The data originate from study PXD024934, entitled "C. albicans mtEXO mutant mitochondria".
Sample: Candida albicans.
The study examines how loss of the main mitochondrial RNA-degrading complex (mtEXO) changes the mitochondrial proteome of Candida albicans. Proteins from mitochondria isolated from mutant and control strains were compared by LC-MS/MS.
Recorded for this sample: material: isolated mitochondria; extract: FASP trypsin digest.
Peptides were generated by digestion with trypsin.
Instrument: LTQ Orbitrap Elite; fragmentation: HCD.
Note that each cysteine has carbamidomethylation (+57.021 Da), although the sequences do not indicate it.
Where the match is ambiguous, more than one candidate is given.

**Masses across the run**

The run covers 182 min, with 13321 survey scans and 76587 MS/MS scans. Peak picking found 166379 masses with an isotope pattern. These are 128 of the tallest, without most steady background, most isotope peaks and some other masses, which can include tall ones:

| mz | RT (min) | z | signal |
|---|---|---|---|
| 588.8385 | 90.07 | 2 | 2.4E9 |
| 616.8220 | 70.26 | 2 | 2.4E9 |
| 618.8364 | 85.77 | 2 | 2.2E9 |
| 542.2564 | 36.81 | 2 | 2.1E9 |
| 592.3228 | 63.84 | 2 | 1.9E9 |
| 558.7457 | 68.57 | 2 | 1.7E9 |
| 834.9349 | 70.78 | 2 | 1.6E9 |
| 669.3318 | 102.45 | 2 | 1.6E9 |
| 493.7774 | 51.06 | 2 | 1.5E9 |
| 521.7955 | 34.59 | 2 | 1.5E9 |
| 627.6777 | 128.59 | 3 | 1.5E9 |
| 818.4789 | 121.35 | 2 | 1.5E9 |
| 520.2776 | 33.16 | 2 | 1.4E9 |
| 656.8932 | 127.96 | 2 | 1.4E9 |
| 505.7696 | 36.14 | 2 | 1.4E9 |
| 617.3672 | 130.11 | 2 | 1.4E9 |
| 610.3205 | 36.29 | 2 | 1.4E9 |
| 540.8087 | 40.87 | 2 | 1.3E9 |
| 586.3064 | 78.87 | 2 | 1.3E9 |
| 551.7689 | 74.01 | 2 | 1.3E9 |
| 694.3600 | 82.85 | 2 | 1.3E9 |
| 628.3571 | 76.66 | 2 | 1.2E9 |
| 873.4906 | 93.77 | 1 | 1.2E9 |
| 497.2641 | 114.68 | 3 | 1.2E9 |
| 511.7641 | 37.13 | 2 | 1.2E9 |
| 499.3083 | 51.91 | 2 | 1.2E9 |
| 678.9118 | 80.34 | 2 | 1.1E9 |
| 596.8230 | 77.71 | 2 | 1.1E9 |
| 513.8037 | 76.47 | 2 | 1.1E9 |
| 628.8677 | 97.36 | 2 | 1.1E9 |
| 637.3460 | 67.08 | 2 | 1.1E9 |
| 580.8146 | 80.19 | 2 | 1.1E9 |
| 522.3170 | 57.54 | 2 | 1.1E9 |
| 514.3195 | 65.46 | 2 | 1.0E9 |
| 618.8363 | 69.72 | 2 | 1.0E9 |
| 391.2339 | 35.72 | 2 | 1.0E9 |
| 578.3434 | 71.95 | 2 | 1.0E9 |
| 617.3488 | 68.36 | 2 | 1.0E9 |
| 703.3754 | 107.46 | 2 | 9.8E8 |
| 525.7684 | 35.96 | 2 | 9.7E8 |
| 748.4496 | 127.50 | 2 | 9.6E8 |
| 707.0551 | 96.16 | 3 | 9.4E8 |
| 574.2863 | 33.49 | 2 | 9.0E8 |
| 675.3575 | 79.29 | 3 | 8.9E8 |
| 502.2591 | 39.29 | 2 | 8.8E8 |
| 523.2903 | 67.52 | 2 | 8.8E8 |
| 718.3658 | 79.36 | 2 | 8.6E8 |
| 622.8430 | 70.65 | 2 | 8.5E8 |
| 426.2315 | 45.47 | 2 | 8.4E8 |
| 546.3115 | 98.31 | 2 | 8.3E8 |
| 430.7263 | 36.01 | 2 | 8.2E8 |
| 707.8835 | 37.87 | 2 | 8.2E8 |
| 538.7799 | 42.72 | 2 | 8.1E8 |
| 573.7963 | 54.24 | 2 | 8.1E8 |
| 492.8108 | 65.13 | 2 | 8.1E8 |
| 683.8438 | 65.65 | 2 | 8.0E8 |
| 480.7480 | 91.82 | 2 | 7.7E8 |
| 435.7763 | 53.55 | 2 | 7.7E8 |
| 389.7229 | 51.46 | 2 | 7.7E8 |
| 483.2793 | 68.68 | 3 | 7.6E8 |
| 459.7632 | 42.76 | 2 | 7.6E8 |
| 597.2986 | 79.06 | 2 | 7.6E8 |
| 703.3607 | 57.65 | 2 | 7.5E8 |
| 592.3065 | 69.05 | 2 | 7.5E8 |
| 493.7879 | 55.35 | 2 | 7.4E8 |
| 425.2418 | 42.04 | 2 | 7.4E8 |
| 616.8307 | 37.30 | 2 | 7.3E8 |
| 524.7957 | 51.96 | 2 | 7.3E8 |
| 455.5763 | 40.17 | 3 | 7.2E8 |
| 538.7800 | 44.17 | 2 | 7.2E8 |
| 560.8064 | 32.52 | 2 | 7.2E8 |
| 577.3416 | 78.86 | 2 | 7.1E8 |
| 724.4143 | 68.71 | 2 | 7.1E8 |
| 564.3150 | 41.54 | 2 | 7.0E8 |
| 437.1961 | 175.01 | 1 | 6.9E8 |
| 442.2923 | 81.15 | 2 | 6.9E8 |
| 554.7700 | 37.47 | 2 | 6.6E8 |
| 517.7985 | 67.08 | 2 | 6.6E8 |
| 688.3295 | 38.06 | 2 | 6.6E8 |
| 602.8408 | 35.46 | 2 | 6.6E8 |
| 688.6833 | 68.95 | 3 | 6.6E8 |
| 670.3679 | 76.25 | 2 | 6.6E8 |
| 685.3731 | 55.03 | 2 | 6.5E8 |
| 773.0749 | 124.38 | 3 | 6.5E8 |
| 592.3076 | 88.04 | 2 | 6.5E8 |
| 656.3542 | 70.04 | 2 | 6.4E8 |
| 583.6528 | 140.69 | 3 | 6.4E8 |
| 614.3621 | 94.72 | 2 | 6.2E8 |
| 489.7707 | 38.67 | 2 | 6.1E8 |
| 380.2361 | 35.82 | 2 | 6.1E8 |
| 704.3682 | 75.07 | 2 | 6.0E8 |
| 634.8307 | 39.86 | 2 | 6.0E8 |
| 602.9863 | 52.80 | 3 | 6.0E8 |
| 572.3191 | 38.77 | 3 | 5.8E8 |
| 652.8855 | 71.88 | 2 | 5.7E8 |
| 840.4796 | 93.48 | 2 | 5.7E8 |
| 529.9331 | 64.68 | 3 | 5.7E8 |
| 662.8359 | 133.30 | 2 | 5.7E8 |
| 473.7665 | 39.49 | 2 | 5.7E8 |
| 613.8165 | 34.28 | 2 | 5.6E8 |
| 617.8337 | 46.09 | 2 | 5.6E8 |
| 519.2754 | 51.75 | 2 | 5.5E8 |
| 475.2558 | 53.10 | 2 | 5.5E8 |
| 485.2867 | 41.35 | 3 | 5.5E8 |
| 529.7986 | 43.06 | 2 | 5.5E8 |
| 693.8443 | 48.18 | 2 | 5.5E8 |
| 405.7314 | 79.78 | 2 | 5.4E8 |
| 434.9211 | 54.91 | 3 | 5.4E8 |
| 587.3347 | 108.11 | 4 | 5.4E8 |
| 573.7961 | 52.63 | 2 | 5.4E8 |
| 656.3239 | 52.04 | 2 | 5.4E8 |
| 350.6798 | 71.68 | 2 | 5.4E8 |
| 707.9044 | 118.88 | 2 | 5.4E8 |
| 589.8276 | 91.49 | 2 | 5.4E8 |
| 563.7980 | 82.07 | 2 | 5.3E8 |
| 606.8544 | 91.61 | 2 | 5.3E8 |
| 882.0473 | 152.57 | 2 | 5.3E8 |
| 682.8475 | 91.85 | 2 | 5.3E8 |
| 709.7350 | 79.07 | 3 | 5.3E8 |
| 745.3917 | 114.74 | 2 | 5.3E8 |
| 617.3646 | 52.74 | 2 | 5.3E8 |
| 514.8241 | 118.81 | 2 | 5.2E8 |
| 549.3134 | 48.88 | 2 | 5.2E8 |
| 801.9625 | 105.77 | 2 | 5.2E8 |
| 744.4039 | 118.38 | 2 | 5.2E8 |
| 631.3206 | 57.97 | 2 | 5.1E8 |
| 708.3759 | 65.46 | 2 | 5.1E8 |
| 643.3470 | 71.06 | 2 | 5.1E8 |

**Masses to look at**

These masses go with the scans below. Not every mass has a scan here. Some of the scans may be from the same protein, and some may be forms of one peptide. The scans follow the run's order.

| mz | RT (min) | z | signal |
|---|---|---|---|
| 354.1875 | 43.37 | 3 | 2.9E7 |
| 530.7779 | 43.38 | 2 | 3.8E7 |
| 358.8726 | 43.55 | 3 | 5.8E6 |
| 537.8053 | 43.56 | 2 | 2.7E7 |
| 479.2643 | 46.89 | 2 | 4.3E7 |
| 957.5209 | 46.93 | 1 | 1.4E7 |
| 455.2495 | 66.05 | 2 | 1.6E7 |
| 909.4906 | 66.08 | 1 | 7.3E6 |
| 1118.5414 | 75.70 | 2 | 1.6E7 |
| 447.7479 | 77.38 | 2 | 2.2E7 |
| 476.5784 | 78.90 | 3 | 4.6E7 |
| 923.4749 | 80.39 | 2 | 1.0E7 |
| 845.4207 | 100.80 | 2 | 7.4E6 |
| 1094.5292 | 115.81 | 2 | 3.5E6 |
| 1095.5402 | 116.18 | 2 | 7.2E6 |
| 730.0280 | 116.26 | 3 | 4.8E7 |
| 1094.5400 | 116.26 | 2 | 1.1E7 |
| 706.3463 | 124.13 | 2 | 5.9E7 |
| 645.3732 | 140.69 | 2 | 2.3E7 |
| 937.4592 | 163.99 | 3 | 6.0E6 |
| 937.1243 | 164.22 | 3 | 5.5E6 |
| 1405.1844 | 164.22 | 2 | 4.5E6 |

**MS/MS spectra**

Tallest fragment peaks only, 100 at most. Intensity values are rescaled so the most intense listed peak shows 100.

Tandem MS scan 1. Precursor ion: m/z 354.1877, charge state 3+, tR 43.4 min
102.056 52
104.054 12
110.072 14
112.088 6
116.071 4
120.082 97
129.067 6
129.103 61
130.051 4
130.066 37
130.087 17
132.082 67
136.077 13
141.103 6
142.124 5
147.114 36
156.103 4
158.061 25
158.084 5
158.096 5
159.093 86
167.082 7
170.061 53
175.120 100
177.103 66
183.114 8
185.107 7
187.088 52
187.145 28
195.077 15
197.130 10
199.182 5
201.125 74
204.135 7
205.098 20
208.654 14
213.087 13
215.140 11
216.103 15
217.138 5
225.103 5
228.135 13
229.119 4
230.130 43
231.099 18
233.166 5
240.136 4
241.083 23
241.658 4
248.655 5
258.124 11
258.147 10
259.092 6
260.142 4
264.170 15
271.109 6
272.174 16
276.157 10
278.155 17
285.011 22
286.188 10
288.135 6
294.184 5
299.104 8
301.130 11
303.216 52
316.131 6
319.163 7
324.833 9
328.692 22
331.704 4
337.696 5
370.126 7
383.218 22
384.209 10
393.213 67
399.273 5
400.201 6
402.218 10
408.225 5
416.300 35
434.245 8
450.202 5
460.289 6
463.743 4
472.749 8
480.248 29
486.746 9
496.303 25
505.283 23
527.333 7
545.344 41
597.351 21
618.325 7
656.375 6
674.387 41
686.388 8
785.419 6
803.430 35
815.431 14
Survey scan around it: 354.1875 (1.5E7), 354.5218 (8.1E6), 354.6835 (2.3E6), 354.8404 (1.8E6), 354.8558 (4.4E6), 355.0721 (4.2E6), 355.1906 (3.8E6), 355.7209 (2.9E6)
Possible sequences:
  AWEEELKR (99%)
Peak annotations: 102.056 immonium E; 112.088 immonium R-NH3; 158.096 y1-NH3; 159.093 immonium W; 175.120 y1; 208.654 y3(2+); 230.130 a2; 258.124 b2; 264.170 y4-H2O(2+); 286.188 y2-NH3; 303.216 y2; 328.692 y5-H2O(2+); 337.696 y5(2+); 393.213 y6-H2O(2+); 399.273 y3-NH3; 402.218 y6(2+); 416.300 y3; 486.746 y7-NH3(2+); 527.333 y4-H2O; 545.344 y4; 656.375 y5-H2O; 674.387 y5; 785.419 y6-H2O; 803.430 y6

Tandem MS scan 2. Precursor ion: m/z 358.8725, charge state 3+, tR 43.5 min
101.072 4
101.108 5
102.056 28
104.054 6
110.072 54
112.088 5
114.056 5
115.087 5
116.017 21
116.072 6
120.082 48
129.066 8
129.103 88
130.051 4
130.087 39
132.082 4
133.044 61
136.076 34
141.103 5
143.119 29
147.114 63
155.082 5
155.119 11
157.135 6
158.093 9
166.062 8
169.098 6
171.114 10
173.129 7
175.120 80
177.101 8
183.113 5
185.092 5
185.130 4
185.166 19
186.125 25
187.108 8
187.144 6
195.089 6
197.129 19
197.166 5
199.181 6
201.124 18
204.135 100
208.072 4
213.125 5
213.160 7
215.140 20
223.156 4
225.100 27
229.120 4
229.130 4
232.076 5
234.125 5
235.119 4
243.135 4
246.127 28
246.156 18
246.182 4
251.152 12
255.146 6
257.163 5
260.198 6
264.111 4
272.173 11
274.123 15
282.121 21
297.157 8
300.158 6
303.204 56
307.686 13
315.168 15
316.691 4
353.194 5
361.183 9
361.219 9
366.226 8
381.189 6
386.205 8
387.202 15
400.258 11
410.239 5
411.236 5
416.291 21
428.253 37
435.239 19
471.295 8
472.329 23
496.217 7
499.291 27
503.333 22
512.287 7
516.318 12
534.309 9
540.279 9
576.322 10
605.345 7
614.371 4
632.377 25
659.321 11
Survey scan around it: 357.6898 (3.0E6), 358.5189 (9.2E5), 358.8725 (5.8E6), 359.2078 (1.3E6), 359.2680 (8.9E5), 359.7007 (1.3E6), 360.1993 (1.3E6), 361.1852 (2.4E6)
Possible sequences:
  KGELACIVGK (99%)
Peak annotations: 101.108 a1; 102.056 immonium E; 129.103 y1-H2O; 130.087 y1-NH3; 133.044 immonium C(cam); 147.114 y1; 169.098 b2-NH3; 186.125 b2; 187.108 y2-NH3; 204.135 y2; 297.157 b3-H2O; 300.158 internal GEL; 303.204 y3; 315.168 b3; 353.194 precursor-NH3(3+); 400.258 a4; 410.239 b4-H2O; 416.291 y4; 428.253 b4; 471.295 a5; 499.291 b5; 576.322 y5; 659.321 b6
Further peaks fit a co-eluting peptide: SHGVDEAVESLKR, 4+, precursor 357.44. Ions: 175.120 y1; 225.100 b2; 282.121 b3; 381.189 b4; 496.217 b5; 503.333 y4; 632.377 y5

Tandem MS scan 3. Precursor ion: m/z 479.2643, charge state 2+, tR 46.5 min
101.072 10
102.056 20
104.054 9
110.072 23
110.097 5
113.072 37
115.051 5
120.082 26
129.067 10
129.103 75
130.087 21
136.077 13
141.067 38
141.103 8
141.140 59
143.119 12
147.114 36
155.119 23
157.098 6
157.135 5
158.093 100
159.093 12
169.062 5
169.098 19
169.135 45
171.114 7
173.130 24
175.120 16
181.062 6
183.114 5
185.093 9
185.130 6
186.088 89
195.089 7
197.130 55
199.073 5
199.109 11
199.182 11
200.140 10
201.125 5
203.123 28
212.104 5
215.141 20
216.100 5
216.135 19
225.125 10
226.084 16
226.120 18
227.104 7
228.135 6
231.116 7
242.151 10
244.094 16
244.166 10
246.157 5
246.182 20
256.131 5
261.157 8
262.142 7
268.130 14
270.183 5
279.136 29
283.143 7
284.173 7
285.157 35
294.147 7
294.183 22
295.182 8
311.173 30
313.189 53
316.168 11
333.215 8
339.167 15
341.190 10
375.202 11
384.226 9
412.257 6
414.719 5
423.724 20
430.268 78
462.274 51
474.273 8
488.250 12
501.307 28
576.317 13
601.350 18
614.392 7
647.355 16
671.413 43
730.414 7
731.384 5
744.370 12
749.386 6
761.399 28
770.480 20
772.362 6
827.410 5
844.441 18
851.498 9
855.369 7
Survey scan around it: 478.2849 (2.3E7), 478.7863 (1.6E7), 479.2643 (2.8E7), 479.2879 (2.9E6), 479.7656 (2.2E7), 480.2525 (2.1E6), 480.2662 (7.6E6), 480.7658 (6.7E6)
Possible sequences:
  ENILFGHK (90%)
Peak annotations: 102.056 a1; 110.072 immonium H; 120.082 immonium F; 129.103 y1-H2O; 130.087 y1-NH3; 147.114 y1; 216.100 a2; 226.084 b2-H2O; 244.094 b2; 284.173 y2; 339.167 b3-H2O; 601.350 y5
Further peaks fit a co-eluting peptide: NAVGLAPSKV, 2+, precursor 478.28. Ions: 186.088 b2; 246.182 y2; 285.157 b3; 333.215 y3; 430.268 y4; 501.307 y5; 614.392 y6; 671.413 y7; 770.480 y8

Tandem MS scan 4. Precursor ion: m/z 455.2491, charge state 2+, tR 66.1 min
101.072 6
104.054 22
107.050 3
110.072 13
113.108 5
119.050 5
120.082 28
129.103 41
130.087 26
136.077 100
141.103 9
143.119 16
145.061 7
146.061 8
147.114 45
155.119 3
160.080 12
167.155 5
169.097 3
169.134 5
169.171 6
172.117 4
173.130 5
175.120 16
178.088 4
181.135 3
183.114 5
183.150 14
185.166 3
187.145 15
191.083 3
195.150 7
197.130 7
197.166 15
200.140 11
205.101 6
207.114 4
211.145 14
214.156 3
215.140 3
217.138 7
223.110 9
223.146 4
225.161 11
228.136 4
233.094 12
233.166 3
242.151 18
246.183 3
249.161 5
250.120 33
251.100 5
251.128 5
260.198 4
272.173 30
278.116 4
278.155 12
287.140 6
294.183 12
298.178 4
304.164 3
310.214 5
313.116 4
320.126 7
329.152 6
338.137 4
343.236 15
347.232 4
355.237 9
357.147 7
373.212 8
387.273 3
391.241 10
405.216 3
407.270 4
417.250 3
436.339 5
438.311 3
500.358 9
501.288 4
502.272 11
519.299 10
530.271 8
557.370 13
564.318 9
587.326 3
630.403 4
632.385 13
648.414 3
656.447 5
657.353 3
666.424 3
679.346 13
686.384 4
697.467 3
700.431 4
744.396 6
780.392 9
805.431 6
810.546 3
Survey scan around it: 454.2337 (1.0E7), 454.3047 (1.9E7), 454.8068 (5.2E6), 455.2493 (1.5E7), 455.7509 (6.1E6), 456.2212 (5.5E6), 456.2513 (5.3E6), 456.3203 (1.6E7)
Possible sequences:
  NYIQLMK (99%)
Peak annotations: 101.072 immonium Q; 104.054 immonium M; 129.103 y1-H2O; 130.087 y1-NH3; 136.077 immonium Y; 147.114 y1; 250.120 a2; 278.116 b2; 278.155 y2; 355.237 internal IQL; 391.241 y3; 405.216 internal YIQ; 501.288 y4-H2O; 502.272 y4-NH3; 519.299 y4; 632.385 y5

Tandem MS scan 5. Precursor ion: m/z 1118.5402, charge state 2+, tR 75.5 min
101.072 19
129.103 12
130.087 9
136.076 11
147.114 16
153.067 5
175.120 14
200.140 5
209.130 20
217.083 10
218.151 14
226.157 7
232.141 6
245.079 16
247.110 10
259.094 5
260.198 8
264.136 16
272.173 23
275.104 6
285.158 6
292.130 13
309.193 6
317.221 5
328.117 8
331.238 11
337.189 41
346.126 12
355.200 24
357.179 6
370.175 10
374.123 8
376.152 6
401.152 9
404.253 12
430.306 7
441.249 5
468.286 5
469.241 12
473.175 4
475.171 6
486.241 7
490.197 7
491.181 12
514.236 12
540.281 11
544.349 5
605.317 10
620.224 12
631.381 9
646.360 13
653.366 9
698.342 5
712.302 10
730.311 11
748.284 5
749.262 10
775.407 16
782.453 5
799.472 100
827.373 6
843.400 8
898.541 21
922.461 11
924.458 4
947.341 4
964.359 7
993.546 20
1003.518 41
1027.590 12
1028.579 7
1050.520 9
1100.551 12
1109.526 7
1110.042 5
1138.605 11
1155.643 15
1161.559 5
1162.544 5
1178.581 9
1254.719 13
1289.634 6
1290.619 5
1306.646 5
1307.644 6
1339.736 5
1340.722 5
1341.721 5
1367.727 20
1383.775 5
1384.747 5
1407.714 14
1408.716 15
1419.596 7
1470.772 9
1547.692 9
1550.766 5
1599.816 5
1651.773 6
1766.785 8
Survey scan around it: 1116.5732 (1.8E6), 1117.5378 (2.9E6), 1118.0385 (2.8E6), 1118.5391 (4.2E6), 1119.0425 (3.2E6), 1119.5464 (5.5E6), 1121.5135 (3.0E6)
Possible sequences:
  QYTDEESEVQEVPASNVALK (99%)
Peak annotations: 101.072 a1; 129.103 y1-H2O; 130.087 y1-NH3; 136.076 immonium Y; 147.114 y1; 260.198 y2; 264.136 a2; 275.104 b2-NH3; 285.158 internal NVA; 292.130 b2; 328.117 internal TDE-H2O; 331.238 y3; 346.126 internal TDE; 355.200 internal VPAS; 357.179 internal EVQ; 370.175 internal PASN; 374.123 internal DEE; 376.152 b3-NH3; 430.306 y4; 469.241 internal PASNV; 475.171 internal TDEE; 490.197 b4-H2O; 491.181 b4-NH3; 540.281 internal PASNVA; 544.349 y5; 620.224 b5-NH3; 631.381 y6; 748.284 b6-H2O; 749.262 b6-NH3; 782.453 y8-NH3; 799.472 y8; 898.541 y9; 922.461 y17(2+); 964.359 b8-H2O; 1027.590 y10; 1109.526 precursor-H2O(2+); 1110.042 precursor-NH3(2+); 1138.605 y11-NH3; 1155.643 y11; 1254.719 y12; 1383.775 y13; 1419.596 b12-H2O; 1470.772 y14; 1599.816 y15

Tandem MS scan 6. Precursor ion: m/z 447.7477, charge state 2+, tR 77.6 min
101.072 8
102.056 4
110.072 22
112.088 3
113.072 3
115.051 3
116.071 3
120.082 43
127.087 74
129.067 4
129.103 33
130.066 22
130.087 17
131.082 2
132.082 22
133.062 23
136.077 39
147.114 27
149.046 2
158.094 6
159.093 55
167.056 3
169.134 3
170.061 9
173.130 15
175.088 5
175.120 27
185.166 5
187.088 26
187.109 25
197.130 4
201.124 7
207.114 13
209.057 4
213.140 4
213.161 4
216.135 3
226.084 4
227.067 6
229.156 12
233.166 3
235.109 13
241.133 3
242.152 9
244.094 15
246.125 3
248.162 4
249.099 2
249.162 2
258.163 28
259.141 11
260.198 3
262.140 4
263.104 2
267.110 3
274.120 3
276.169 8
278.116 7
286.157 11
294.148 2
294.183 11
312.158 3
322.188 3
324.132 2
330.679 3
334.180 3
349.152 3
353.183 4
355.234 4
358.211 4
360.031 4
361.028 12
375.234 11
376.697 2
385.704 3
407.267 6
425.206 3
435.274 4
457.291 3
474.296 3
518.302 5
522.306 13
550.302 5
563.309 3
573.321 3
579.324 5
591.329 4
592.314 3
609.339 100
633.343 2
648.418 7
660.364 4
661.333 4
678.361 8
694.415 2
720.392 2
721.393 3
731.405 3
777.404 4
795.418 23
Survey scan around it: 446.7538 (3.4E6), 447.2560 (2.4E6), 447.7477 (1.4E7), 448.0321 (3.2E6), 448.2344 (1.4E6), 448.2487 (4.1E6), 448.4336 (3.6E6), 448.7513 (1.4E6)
Possible sequences:
  VWSFVTR (99%)
Peak annotations: 112.088 immonium R-NH3; 120.082 immonium F; 158.094 y1-NH3; 159.093 immonium W; 175.120 y1; 258.163 a2; 259.141 y2-NH3; 276.169 y2; 286.157 b2; 334.180 internal SFV; 358.211 y3-NH3; 375.234 y3; 522.306 y4; 591.329 y5-H2O; 592.314 y5-NH3; 609.339 y5; 777.404 y6-H2O; 795.418 y6

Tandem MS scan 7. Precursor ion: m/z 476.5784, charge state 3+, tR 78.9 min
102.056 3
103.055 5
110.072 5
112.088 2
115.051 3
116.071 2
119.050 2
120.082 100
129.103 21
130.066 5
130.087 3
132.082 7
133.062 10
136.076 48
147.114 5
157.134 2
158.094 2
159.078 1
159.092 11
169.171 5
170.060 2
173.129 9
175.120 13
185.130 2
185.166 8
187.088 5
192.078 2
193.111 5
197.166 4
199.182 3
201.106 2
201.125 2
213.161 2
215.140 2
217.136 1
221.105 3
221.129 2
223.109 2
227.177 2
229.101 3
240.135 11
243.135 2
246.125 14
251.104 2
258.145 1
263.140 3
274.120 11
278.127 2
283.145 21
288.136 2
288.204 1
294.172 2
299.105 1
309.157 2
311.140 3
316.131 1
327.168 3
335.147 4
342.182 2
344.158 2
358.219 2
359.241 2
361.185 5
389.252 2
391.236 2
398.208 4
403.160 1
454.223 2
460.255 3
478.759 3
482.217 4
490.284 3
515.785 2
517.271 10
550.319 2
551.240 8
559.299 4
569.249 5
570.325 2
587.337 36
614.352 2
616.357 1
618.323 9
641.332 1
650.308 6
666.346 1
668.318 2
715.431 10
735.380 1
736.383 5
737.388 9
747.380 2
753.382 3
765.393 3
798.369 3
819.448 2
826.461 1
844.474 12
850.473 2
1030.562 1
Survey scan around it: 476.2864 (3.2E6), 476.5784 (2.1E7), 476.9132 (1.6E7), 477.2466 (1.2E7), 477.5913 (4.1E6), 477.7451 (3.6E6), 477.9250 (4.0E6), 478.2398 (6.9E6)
Possible sequences:
  FYSWEKPMLAR (99%)
Peak annotations: 102.056 immonium E; 112.088 immonium R-NH3; 120.082 immonium F; 136.076 immonium Y; 157.134 internal LA-CO; 158.094 y1-NH3; 159.092 immonium W; 175.120 y1; 185.130 internal LA; 201.106 internal PM-CO; 223.109 internal YS-CO; 229.101 internal PM; 240.135 internal EK-H2O; 246.125 internal SW-CO; 251.104 internal YS; 258.145 internal EK; 274.120 internal SW; 283.145 a2; 288.136 internal WE-CO; 294.172 y5(2+); 311.140 b2; 316.131 internal WE; 358.219 y6(2+); 359.241 y3; 403.160 internal SWE; 490.284 y4; 515.785 y8(2+); 559.299 y9(2+); 587.337 y5; 715.431 y6; 826.461 y7-H2O; 844.474 y7; 1030.562 y8

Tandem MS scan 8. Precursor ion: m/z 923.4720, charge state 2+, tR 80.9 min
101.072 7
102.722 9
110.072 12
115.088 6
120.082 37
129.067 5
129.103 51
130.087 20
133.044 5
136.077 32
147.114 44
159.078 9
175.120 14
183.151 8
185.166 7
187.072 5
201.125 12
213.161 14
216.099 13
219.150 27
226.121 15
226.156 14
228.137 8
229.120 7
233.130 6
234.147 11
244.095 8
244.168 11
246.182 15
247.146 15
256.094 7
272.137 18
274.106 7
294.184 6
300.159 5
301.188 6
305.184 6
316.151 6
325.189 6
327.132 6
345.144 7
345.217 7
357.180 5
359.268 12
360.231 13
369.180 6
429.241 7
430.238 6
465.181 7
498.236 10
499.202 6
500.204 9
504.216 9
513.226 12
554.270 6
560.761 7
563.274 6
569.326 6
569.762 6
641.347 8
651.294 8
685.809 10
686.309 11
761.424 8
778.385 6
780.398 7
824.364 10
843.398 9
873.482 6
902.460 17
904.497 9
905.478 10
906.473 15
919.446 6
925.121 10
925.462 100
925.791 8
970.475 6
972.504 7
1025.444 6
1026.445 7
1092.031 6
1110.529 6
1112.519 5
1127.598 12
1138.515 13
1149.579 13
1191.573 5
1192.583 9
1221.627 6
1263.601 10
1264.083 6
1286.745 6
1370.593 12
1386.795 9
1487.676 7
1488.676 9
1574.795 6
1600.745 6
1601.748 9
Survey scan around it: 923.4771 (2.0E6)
Possible sequences:
  RDPEPNDNSIYSVIVK (99%)
Peak annotations: 129.103 y1-H2O; 130.087 y1-NH3; 136.077 immonium Y; 147.114 y1; 246.182 y2; 272.137 b2; 327.132 internal PND; 359.268 y3; 498.236 b4; 504.216 b9-H2O(2+); 513.226 b9(2+); 560.761 b10-H2O(2+); 569.762 b10(2+); 651.294 b11(2+); 685.809 b12-H2O(2+); 686.309 b12-NH3(2+); 824.364 b7; 1025.444 b9; 1026.445 b9+i; 1110.529 a10; 1138.515 b10; 1370.593 b12-H2O; 1487.676 b13; 1488.676 b13+i; 1574.795 y14; 1600.745 b14; 1601.748 b14+i

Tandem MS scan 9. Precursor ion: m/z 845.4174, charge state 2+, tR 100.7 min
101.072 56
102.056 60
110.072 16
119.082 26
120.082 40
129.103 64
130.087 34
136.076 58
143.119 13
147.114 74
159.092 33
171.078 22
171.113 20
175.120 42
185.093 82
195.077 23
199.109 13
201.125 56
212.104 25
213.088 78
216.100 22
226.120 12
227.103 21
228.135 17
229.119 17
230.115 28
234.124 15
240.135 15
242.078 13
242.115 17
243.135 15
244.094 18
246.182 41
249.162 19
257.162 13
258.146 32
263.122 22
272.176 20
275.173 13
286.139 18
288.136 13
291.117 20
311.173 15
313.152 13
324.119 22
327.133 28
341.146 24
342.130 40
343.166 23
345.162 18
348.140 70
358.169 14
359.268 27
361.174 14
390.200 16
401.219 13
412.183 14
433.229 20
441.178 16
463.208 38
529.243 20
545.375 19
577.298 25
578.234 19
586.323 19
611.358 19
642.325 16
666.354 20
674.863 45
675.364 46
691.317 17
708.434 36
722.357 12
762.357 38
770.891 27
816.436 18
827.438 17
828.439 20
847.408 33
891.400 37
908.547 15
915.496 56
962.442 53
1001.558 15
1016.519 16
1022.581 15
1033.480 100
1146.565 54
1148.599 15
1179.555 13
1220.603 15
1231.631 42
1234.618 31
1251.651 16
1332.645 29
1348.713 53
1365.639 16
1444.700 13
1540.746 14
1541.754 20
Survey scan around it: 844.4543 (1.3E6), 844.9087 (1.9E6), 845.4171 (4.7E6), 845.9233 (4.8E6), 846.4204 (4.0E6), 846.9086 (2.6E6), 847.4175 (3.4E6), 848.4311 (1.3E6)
Relative to scan 8, the neutral mass is about 156.11 Da lighter. Recurring here: scan 8's y1, y2 and y3. Moved by the same mass: scan 8's b4 to 342.130 (b3 here).
Possible sequences:
  DPEPNDNSIYSVIVK (90%)
Peak annotations: 102.056 immonium E; 129.103 y1-H2O; 130.087 y1-NH3; 136.076 immonium Y; 147.114 y1; 185.093 a2; 195.077 b2-H2O; 213.088 b2; 246.182 y2; 324.119 b3-H2O; 327.133 internal PND; 341.146 internal EPN; 342.130 b3; 359.268 y3; 441.178 internal PNDN; 545.375 y5; 666.354 y12-NH3(2+); 674.863 y12(2+); 675.364 y12(2+)+i; 708.434 y6; 908.547 y8; 1022.581 y9; 1234.618 y11-NH3; 1251.651 y11; 1348.713 y12

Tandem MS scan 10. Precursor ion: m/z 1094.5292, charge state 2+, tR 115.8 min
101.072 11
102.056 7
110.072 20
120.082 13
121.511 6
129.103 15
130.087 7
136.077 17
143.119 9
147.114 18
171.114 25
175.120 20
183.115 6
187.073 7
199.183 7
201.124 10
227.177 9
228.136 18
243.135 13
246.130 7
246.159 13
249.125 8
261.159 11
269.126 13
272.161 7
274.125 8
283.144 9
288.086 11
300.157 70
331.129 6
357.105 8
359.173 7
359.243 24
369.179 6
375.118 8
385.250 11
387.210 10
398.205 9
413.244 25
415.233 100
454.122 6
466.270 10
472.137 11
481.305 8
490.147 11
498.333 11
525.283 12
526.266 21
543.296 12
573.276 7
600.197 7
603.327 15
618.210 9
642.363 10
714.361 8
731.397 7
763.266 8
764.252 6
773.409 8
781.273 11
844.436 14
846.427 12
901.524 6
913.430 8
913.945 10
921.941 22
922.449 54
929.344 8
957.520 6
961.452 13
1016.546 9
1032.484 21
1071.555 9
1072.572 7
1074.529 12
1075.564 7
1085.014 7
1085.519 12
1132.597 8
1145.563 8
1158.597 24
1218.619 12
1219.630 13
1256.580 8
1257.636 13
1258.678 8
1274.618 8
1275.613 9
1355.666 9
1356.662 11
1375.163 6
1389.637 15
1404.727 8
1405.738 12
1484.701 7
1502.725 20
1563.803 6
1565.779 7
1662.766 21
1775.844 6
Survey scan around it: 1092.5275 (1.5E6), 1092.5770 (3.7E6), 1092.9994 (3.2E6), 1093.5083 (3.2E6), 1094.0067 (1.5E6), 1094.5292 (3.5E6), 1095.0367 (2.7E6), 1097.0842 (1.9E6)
Possible sequences:
  IGELLCLDELADDQHGYVK (90%)
Peak annotations: 101.072 immonium Q; 102.056 immonium E; 110.072 immonium H; 129.103 y1-H2O; 130.087 y1-NH3; 136.077 immonium Y; 143.119 a2; 147.114 y1; 171.114 b2; 272.161 a3; 300.157 b3; 385.250 a4; 387.210 internal LLC; 413.244 b4; 466.270 y4; 573.276 y10(2+); 603.327 y5; 714.361 y6-NH3; 731.397 y6; 846.427 y7; 961.452 y8; 1032.484 y9; 1085.519 precursor-H2O(2+); 1145.563 y10; 1256.580 y11-H2O; 1274.618 y11; 1275.613 y11+i; 1389.637 y12; 1484.701 y13-H2O; 1502.725 y13; 1662.766 y14; 1775.844 y15

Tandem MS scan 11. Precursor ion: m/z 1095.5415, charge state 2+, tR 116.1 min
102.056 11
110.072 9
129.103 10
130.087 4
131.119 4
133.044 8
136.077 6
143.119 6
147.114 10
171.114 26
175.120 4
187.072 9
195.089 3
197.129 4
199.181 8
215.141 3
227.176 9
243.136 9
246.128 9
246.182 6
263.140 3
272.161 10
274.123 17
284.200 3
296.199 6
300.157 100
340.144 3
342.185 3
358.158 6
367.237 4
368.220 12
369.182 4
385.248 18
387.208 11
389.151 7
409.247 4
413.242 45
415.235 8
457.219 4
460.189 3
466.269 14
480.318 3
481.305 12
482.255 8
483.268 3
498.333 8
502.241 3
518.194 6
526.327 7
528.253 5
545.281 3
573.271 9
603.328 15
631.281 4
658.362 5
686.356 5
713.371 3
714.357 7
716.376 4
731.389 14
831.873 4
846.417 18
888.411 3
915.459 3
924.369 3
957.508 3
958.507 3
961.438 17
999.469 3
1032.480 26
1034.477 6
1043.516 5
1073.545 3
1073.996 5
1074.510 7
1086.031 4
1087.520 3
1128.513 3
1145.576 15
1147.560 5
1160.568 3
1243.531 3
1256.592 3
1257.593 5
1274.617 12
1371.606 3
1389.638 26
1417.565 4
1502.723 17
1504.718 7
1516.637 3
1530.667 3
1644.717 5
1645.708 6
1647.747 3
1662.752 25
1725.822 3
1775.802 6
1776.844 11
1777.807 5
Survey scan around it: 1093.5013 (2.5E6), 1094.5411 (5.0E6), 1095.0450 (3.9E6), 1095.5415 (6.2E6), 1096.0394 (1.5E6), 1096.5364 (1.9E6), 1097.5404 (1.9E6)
Possible sequences:
  IGELLCLDELADDQHGYVK isolated at M+2 (99%)
Peak annotations: 102.056 immonium E; 110.072 immonium H; 129.103 y1-H2O; 130.087 y1-NH3; 133.044 immonium C(cam); 136.077 immonium Y; 143.119 a2; 147.114 y1; 171.114 b2; 187.072 internal GE; 195.089 internal HG; 199.181 internal LL-CO; 215.141 internal EL-CO; 227.176 internal LL; 243.136 internal EL; 246.128 internal LC-CO; 246.182 y2; 263.140 internal YV; 272.161 a3; 274.123 internal LC; 300.157 b3; 385.248 a4; 387.208 internal LLC; 389.151 internal CLD; 409.247 y3; 413.242 b4; 457.219 internal HGYV; 466.269 y4; 498.333 a5; 518.194 internal CLDE; 526.327 b5; 603.328 y5; 658.362 a6; 686.356 b6; 714.357 y6-NH3; 731.389 y6; 831.873 y14(2+); 846.417 y7; 961.438 y8; 1032.480 y9; 1043.516 b9; 1086.031 precursor-NH3(2+); 1145.576 y10; 1256.592 y11-H2O; 1257.593 y11-NH3; 1274.617 y11; 1389.638 y12; 1502.723 y13; 1645.708 y14-NH3; 1662.752 y14

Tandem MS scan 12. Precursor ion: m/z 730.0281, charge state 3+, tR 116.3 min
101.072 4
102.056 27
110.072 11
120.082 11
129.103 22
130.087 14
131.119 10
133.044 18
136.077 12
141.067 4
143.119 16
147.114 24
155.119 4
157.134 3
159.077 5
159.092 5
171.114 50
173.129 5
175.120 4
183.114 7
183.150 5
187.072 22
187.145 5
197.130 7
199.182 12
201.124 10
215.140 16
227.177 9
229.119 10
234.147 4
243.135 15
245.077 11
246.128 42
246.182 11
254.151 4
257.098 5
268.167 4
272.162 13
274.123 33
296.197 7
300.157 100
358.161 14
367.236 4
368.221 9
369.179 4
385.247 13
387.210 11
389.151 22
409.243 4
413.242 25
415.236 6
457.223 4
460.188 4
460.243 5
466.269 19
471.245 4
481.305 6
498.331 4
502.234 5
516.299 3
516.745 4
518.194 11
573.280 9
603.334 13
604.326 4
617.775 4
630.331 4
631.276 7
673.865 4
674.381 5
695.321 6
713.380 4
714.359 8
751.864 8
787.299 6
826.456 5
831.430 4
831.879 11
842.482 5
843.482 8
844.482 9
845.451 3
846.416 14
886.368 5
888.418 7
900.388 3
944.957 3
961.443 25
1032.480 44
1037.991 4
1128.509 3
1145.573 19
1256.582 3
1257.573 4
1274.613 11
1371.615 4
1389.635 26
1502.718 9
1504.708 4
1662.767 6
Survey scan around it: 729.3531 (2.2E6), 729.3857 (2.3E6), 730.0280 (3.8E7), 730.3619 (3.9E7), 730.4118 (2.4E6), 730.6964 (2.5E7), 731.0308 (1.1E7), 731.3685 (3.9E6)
The same neutral mass as scan 10, at another charge. Recurring here: that scan's y7, y8, y9, y10, y10(2+), y11, y12 and y13.
Possible sequences:
  IGELLCLDELADDQHGYVK (99%)
Peak annotations: 101.072 immonium Q; 102.056 immonium E; 110.072 immonium H; 129.103 y1-H2O; 130.087 y1-NH3; 133.044 immonium C(cam); 136.077 immonium Y; 143.119 a2; 147.114 y1; 159.077 internal GE-CO; 171.114 b2; 187.072 internal GE; 199.182 internal LL-CO; 201.124 internal LD-CO; 215.140 internal EL-CO; 227.177 internal LL; 229.119 internal LD; 243.135 internal EL; 245.077 internal DE; 246.128 internal LC-CO; 246.182 y2; 272.162 a3; 274.123 internal LC; 300.157 b3; 358.161 internal LDE; 385.247 a4; 387.210 internal LLC; 389.151 internal CLD; 409.243 y3; 413.242 b4; 457.223 internal HGYV; 466.269 y4; 471.245 internal LDEL; 502.234 internal LCLD; 516.745 y9(2+); 518.194 internal CLDE; 573.280 y10(2+); 603.334 y5; 695.321 y12(2+); 714.359 y6-NH3; 751.864 y13(2+); 831.879 y14(2+); 846.416 y7; 888.418 y15(2+); 944.957 y16(2+); 961.443 y8; 1032.480 y9; 1037.991 y18(2+); 1145.573 y10; 1257.573 y11-NH3; 1274.613 y11; 1371.615 y12-H2O; 1389.635 y12; 1502.718 y13

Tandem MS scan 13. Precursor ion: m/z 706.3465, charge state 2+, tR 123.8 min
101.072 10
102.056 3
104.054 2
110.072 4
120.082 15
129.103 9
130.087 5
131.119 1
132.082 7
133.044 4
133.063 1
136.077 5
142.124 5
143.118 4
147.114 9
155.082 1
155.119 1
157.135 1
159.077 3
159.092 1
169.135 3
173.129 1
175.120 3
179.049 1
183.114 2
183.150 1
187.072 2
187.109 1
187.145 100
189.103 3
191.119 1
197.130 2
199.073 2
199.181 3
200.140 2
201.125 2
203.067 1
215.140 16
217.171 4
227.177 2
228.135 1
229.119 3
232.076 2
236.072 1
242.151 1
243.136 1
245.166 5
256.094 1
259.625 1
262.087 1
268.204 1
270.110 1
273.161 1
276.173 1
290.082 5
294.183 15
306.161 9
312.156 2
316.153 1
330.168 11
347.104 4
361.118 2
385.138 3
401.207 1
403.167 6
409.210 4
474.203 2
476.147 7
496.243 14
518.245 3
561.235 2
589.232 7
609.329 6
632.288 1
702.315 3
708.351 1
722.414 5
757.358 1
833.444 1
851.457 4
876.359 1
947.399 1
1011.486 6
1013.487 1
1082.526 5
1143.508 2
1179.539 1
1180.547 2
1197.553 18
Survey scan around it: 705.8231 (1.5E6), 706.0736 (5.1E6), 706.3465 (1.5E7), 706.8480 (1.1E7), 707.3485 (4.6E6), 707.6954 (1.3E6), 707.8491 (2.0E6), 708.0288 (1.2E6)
Possible sequences:
  TIDACELISDFK (99%)
Peak annotations: 102.056 immonium E; 120.082 immonium F; 129.103 y1-H2O; 130.087 y1-NH3; 133.044 immonium C(cam); 147.114 y1; 159.077 internal DA-CO; 173.129 internal IS-CO; 183.114 internal IS-H2O; 187.072 internal DA; 187.145 a2; 197.130 b2-H2O; 199.181 internal LI-CO; 201.125 internal IS; 203.067 internal SD; 215.140 b2; 227.177 internal LI; 229.119 internal ID; 232.076 internal AC; 243.136 internal EL; 262.087 internal CE-CO; 276.173 y2-H2O; 290.082 internal CE; 294.183 y2; 312.156 b3-H2O; 316.153 internal ISD; 330.168 b3; 347.104 internal DAC; 361.118 internal ACE; 401.207 b4; 403.167 internal CEL; 409.210 y3; 474.203 internal ACEL; 476.147 internal DACE; 496.243 y4; 561.235 b5; 609.329 y5; 722.414 y6; 833.444 y7-H2O; 851.457 y7; 1011.486 y8; 1082.526 y9; 1179.539 y10-H2O; 1197.553 y10

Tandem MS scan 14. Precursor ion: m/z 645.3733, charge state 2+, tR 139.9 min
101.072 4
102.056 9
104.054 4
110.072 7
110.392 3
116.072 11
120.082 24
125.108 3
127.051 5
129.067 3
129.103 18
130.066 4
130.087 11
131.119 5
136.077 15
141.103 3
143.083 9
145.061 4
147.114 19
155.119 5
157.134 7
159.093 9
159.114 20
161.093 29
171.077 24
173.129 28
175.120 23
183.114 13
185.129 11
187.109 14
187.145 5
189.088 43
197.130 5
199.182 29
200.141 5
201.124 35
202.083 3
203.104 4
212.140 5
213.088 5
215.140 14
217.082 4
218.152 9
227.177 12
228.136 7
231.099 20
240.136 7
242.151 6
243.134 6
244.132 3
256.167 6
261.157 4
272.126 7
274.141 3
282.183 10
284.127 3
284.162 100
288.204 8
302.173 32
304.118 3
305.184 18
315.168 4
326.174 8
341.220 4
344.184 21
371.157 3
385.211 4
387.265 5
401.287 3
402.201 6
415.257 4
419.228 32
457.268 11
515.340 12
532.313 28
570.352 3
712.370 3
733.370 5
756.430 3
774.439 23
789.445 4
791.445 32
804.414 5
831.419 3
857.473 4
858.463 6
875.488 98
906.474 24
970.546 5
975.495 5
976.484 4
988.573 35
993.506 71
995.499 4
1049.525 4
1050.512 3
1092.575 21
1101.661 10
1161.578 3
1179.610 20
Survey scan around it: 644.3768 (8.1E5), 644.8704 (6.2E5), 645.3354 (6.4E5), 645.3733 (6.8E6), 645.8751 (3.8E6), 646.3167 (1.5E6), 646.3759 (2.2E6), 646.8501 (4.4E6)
Possible sequences:
  TSLITEILNSAK (99%)
Peak annotations: 102.056 immonium E; 129.103 y1-H2O; 130.087 y1-NH3; 147.114 y1; 161.093 a2; 171.077 b2-H2O; 187.145 internal IT-CO; 189.088 b2; 197.130 internal IT-H2O; 199.182 internal LI-CO; 200.141 y2-H2O; 201.124 y2-NH3; 202.083 internal NS; 203.104 internal TE-CO; 213.088 internal TE-H2O; 215.140 internal IT; 218.152 y2; 227.177 internal LI; 228.136 internal LN; 231.099 internal TE; 243.134 internal EI; 284.162 b3-H2O; 302.173 b3; 305.184 y3; 315.168 internal LNS; 326.174 internal ITE-H2O; 341.220 internal ILN; 344.184 internal ITE; 387.265 a4; 402.201 y4-NH3; 415.257 b4; 419.228 y4; 457.268 internal LITE; 532.313 y5; 756.430 y7-H2O; 774.439 y7; 857.473 y8-H2O; 858.463 y8-NH3; 875.488 y8; 988.573 y9; 1101.661 y10

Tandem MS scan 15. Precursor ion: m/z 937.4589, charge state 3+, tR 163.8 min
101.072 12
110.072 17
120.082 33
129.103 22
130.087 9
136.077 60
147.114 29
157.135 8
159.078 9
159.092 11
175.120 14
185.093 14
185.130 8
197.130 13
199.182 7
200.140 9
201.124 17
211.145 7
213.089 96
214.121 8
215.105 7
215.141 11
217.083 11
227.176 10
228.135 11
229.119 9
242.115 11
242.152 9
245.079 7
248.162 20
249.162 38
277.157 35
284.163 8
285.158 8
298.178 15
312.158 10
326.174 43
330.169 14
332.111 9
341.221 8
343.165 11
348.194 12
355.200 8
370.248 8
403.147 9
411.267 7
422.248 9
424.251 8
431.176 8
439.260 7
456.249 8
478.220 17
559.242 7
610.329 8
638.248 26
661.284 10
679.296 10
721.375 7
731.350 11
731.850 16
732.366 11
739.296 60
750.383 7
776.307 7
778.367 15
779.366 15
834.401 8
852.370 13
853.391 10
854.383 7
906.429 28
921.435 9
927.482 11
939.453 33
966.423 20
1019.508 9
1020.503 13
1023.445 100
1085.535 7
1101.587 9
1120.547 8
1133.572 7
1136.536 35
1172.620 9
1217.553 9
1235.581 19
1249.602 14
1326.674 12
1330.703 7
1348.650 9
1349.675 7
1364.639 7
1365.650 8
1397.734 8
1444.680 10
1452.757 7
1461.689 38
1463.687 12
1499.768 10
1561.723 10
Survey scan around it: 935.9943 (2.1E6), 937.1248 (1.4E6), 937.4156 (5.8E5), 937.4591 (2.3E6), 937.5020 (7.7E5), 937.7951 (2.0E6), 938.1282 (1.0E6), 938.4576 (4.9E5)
Possible sequences:
  IYATDDVQLTDLPDILGNITCDDTK isolated at M+1 (99%)
Peak annotations: 101.072 immonium Q; 129.103 y1-H2O; 130.087 y1-NH3; 136.077 immonium Y; 147.114 y1; 185.093 internal PD-CO; 197.130 internal LT-H2O; 199.182 internal IL-CO; 200.140 internal VQ-CO; 201.124 internal DL-CO; 211.145 internal LP; 213.089 internal PD; 215.105 internal DV; 215.141 internal LT; 217.083 internal TD; 227.176 internal IL; 228.135 internal VQ; 229.119 internal DL; 242.152 internal QL; 248.162 y2; 249.162 a2; 277.157 b2; 285.158 internal LGN; 312.158 internal LTD-H2O; 326.174 internal DLP; 330.169 internal LTD; 332.111 internal TDD; 341.221 internal VQL; 343.165 internal DVQ; 348.194 b3; 403.147 internal ATDD; 431.176 internal TDDV; 439.260 internal LPDI; 456.249 internal DVQL; 478.220 y4; 638.248 y5; 661.284 b6-H2O; 679.296 b6; 731.350 y13(2+); 731.850 y13(2+)+i; 739.296 y6; 778.367 b7; 779.366 y14-NH3(2+); 852.370 y7; 906.429 b8; 966.423 y8; 1019.508 b9; 1020.503 b9+i; 1023.445 y9; 1120.547 b10; 1136.536 y10; 1217.553 b11-H2O; 1235.581 b11; 1249.602 y11; 1348.650 b12; 1364.639 y12; 1365.650 y12+i; 1444.680 y13-NH3; 1461.689 y13

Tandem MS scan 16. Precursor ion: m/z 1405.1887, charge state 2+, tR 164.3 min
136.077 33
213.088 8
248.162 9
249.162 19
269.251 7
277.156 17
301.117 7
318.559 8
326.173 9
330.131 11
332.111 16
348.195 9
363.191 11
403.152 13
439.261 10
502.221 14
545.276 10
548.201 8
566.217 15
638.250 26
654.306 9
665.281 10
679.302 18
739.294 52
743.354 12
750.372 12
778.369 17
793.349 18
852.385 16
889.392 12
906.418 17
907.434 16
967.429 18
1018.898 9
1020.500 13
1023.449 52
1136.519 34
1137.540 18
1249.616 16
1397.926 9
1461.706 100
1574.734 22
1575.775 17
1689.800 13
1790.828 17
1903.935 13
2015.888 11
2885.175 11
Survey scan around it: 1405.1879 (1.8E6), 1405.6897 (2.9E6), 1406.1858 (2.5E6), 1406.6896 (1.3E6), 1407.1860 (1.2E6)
Possible sequences:
  IYATDDVQLTDLPDILGNITCDDTK (99%)
Peak annotations: 136.077 immonium Y; 213.088 internal PD; 248.162 y2; 249.162 a2; 277.156 b2; 326.173 internal DLP; 330.131 internal DDV; 332.111 internal TDD; 348.195 b3; 363.191 y3; 439.261 internal LPDI; 638.250 y5; 679.302 b6; 739.294 y6; 750.372 a7; 778.369 b7; 852.385 y7; 889.392 b8-NH3; 906.418 b8; 1023.449 y9; 1136.519 y10; 1249.616 y11; 1461.706 y13; 1689.800 y15; 1790.828 y16; 1903.935 y17

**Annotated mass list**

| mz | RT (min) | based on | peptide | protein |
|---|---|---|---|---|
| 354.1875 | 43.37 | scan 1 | AWEEELKR | MLT1 |
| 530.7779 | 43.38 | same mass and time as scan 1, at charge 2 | AWEEELKR | MLT1 |
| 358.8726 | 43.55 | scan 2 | KGELACIVGK | MLT1 |
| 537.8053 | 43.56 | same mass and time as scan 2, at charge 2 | KGELACIVGK | MLT1 |
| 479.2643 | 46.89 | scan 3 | ENILFGHK | MLT1 |
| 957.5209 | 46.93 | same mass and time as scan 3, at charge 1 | ENILFGHK | MLT1 |
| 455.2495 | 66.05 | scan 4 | NYIQLMK | MLT1 |
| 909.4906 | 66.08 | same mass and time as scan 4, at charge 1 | NYIQLMK | MLT1 |
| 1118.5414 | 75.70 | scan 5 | QYTDEESEVQEVPASNVALK | MLT1 |
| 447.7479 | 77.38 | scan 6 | VWSFVTR | MLT1 |
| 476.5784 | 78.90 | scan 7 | FYSWEKPMLAR | MLT1 |
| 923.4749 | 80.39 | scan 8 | RDPEPNDNSIYSVIVK | MLT1 |
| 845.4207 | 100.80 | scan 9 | DPEPNDNSIYSVIVK | MLT1 |
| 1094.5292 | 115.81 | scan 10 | IGELLCLDELADDQHGYVK | MLT1 |
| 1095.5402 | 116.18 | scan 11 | IGELLCLDELADDQHGYVK isolated at M+2 | MLT1 |
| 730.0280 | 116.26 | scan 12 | IGELLCLDELADDQHGYVK | MLT1 |
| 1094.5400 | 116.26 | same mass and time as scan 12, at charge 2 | IGELLCLDELADDQHGYVK | MLT1 |
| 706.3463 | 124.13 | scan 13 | TIDACELISDFK | MLT1 |
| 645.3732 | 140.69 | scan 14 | TSLITEILNSAK | MLT1 |
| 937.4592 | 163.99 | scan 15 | IYATDDVQLTDLPDILGNITCDDTK isolated at M+1 | MLT1 |
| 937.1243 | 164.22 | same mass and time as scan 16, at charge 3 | IYATDDVQLTDLPDILGNITCDDTK | MLT1 |
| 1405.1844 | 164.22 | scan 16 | IYATDDVQLTDLPDILGNITCDDTK | MLT1 |

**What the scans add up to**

- Scans 1, 2, 3, 4, 5, 6, 7, 8, 9, 10, 11, 12, 13, 14, 15 and 16: 13 peptides of Multiple drug resistance-associated protein-like transporter 1 (MLT1, Q5A762). These scans cover residues 251-275, 281-288, 298-304, 495-501, 507-518, 522-532, 621-655, 669-688, 696-705, 761-768 and 777-788 of its 1606 residues.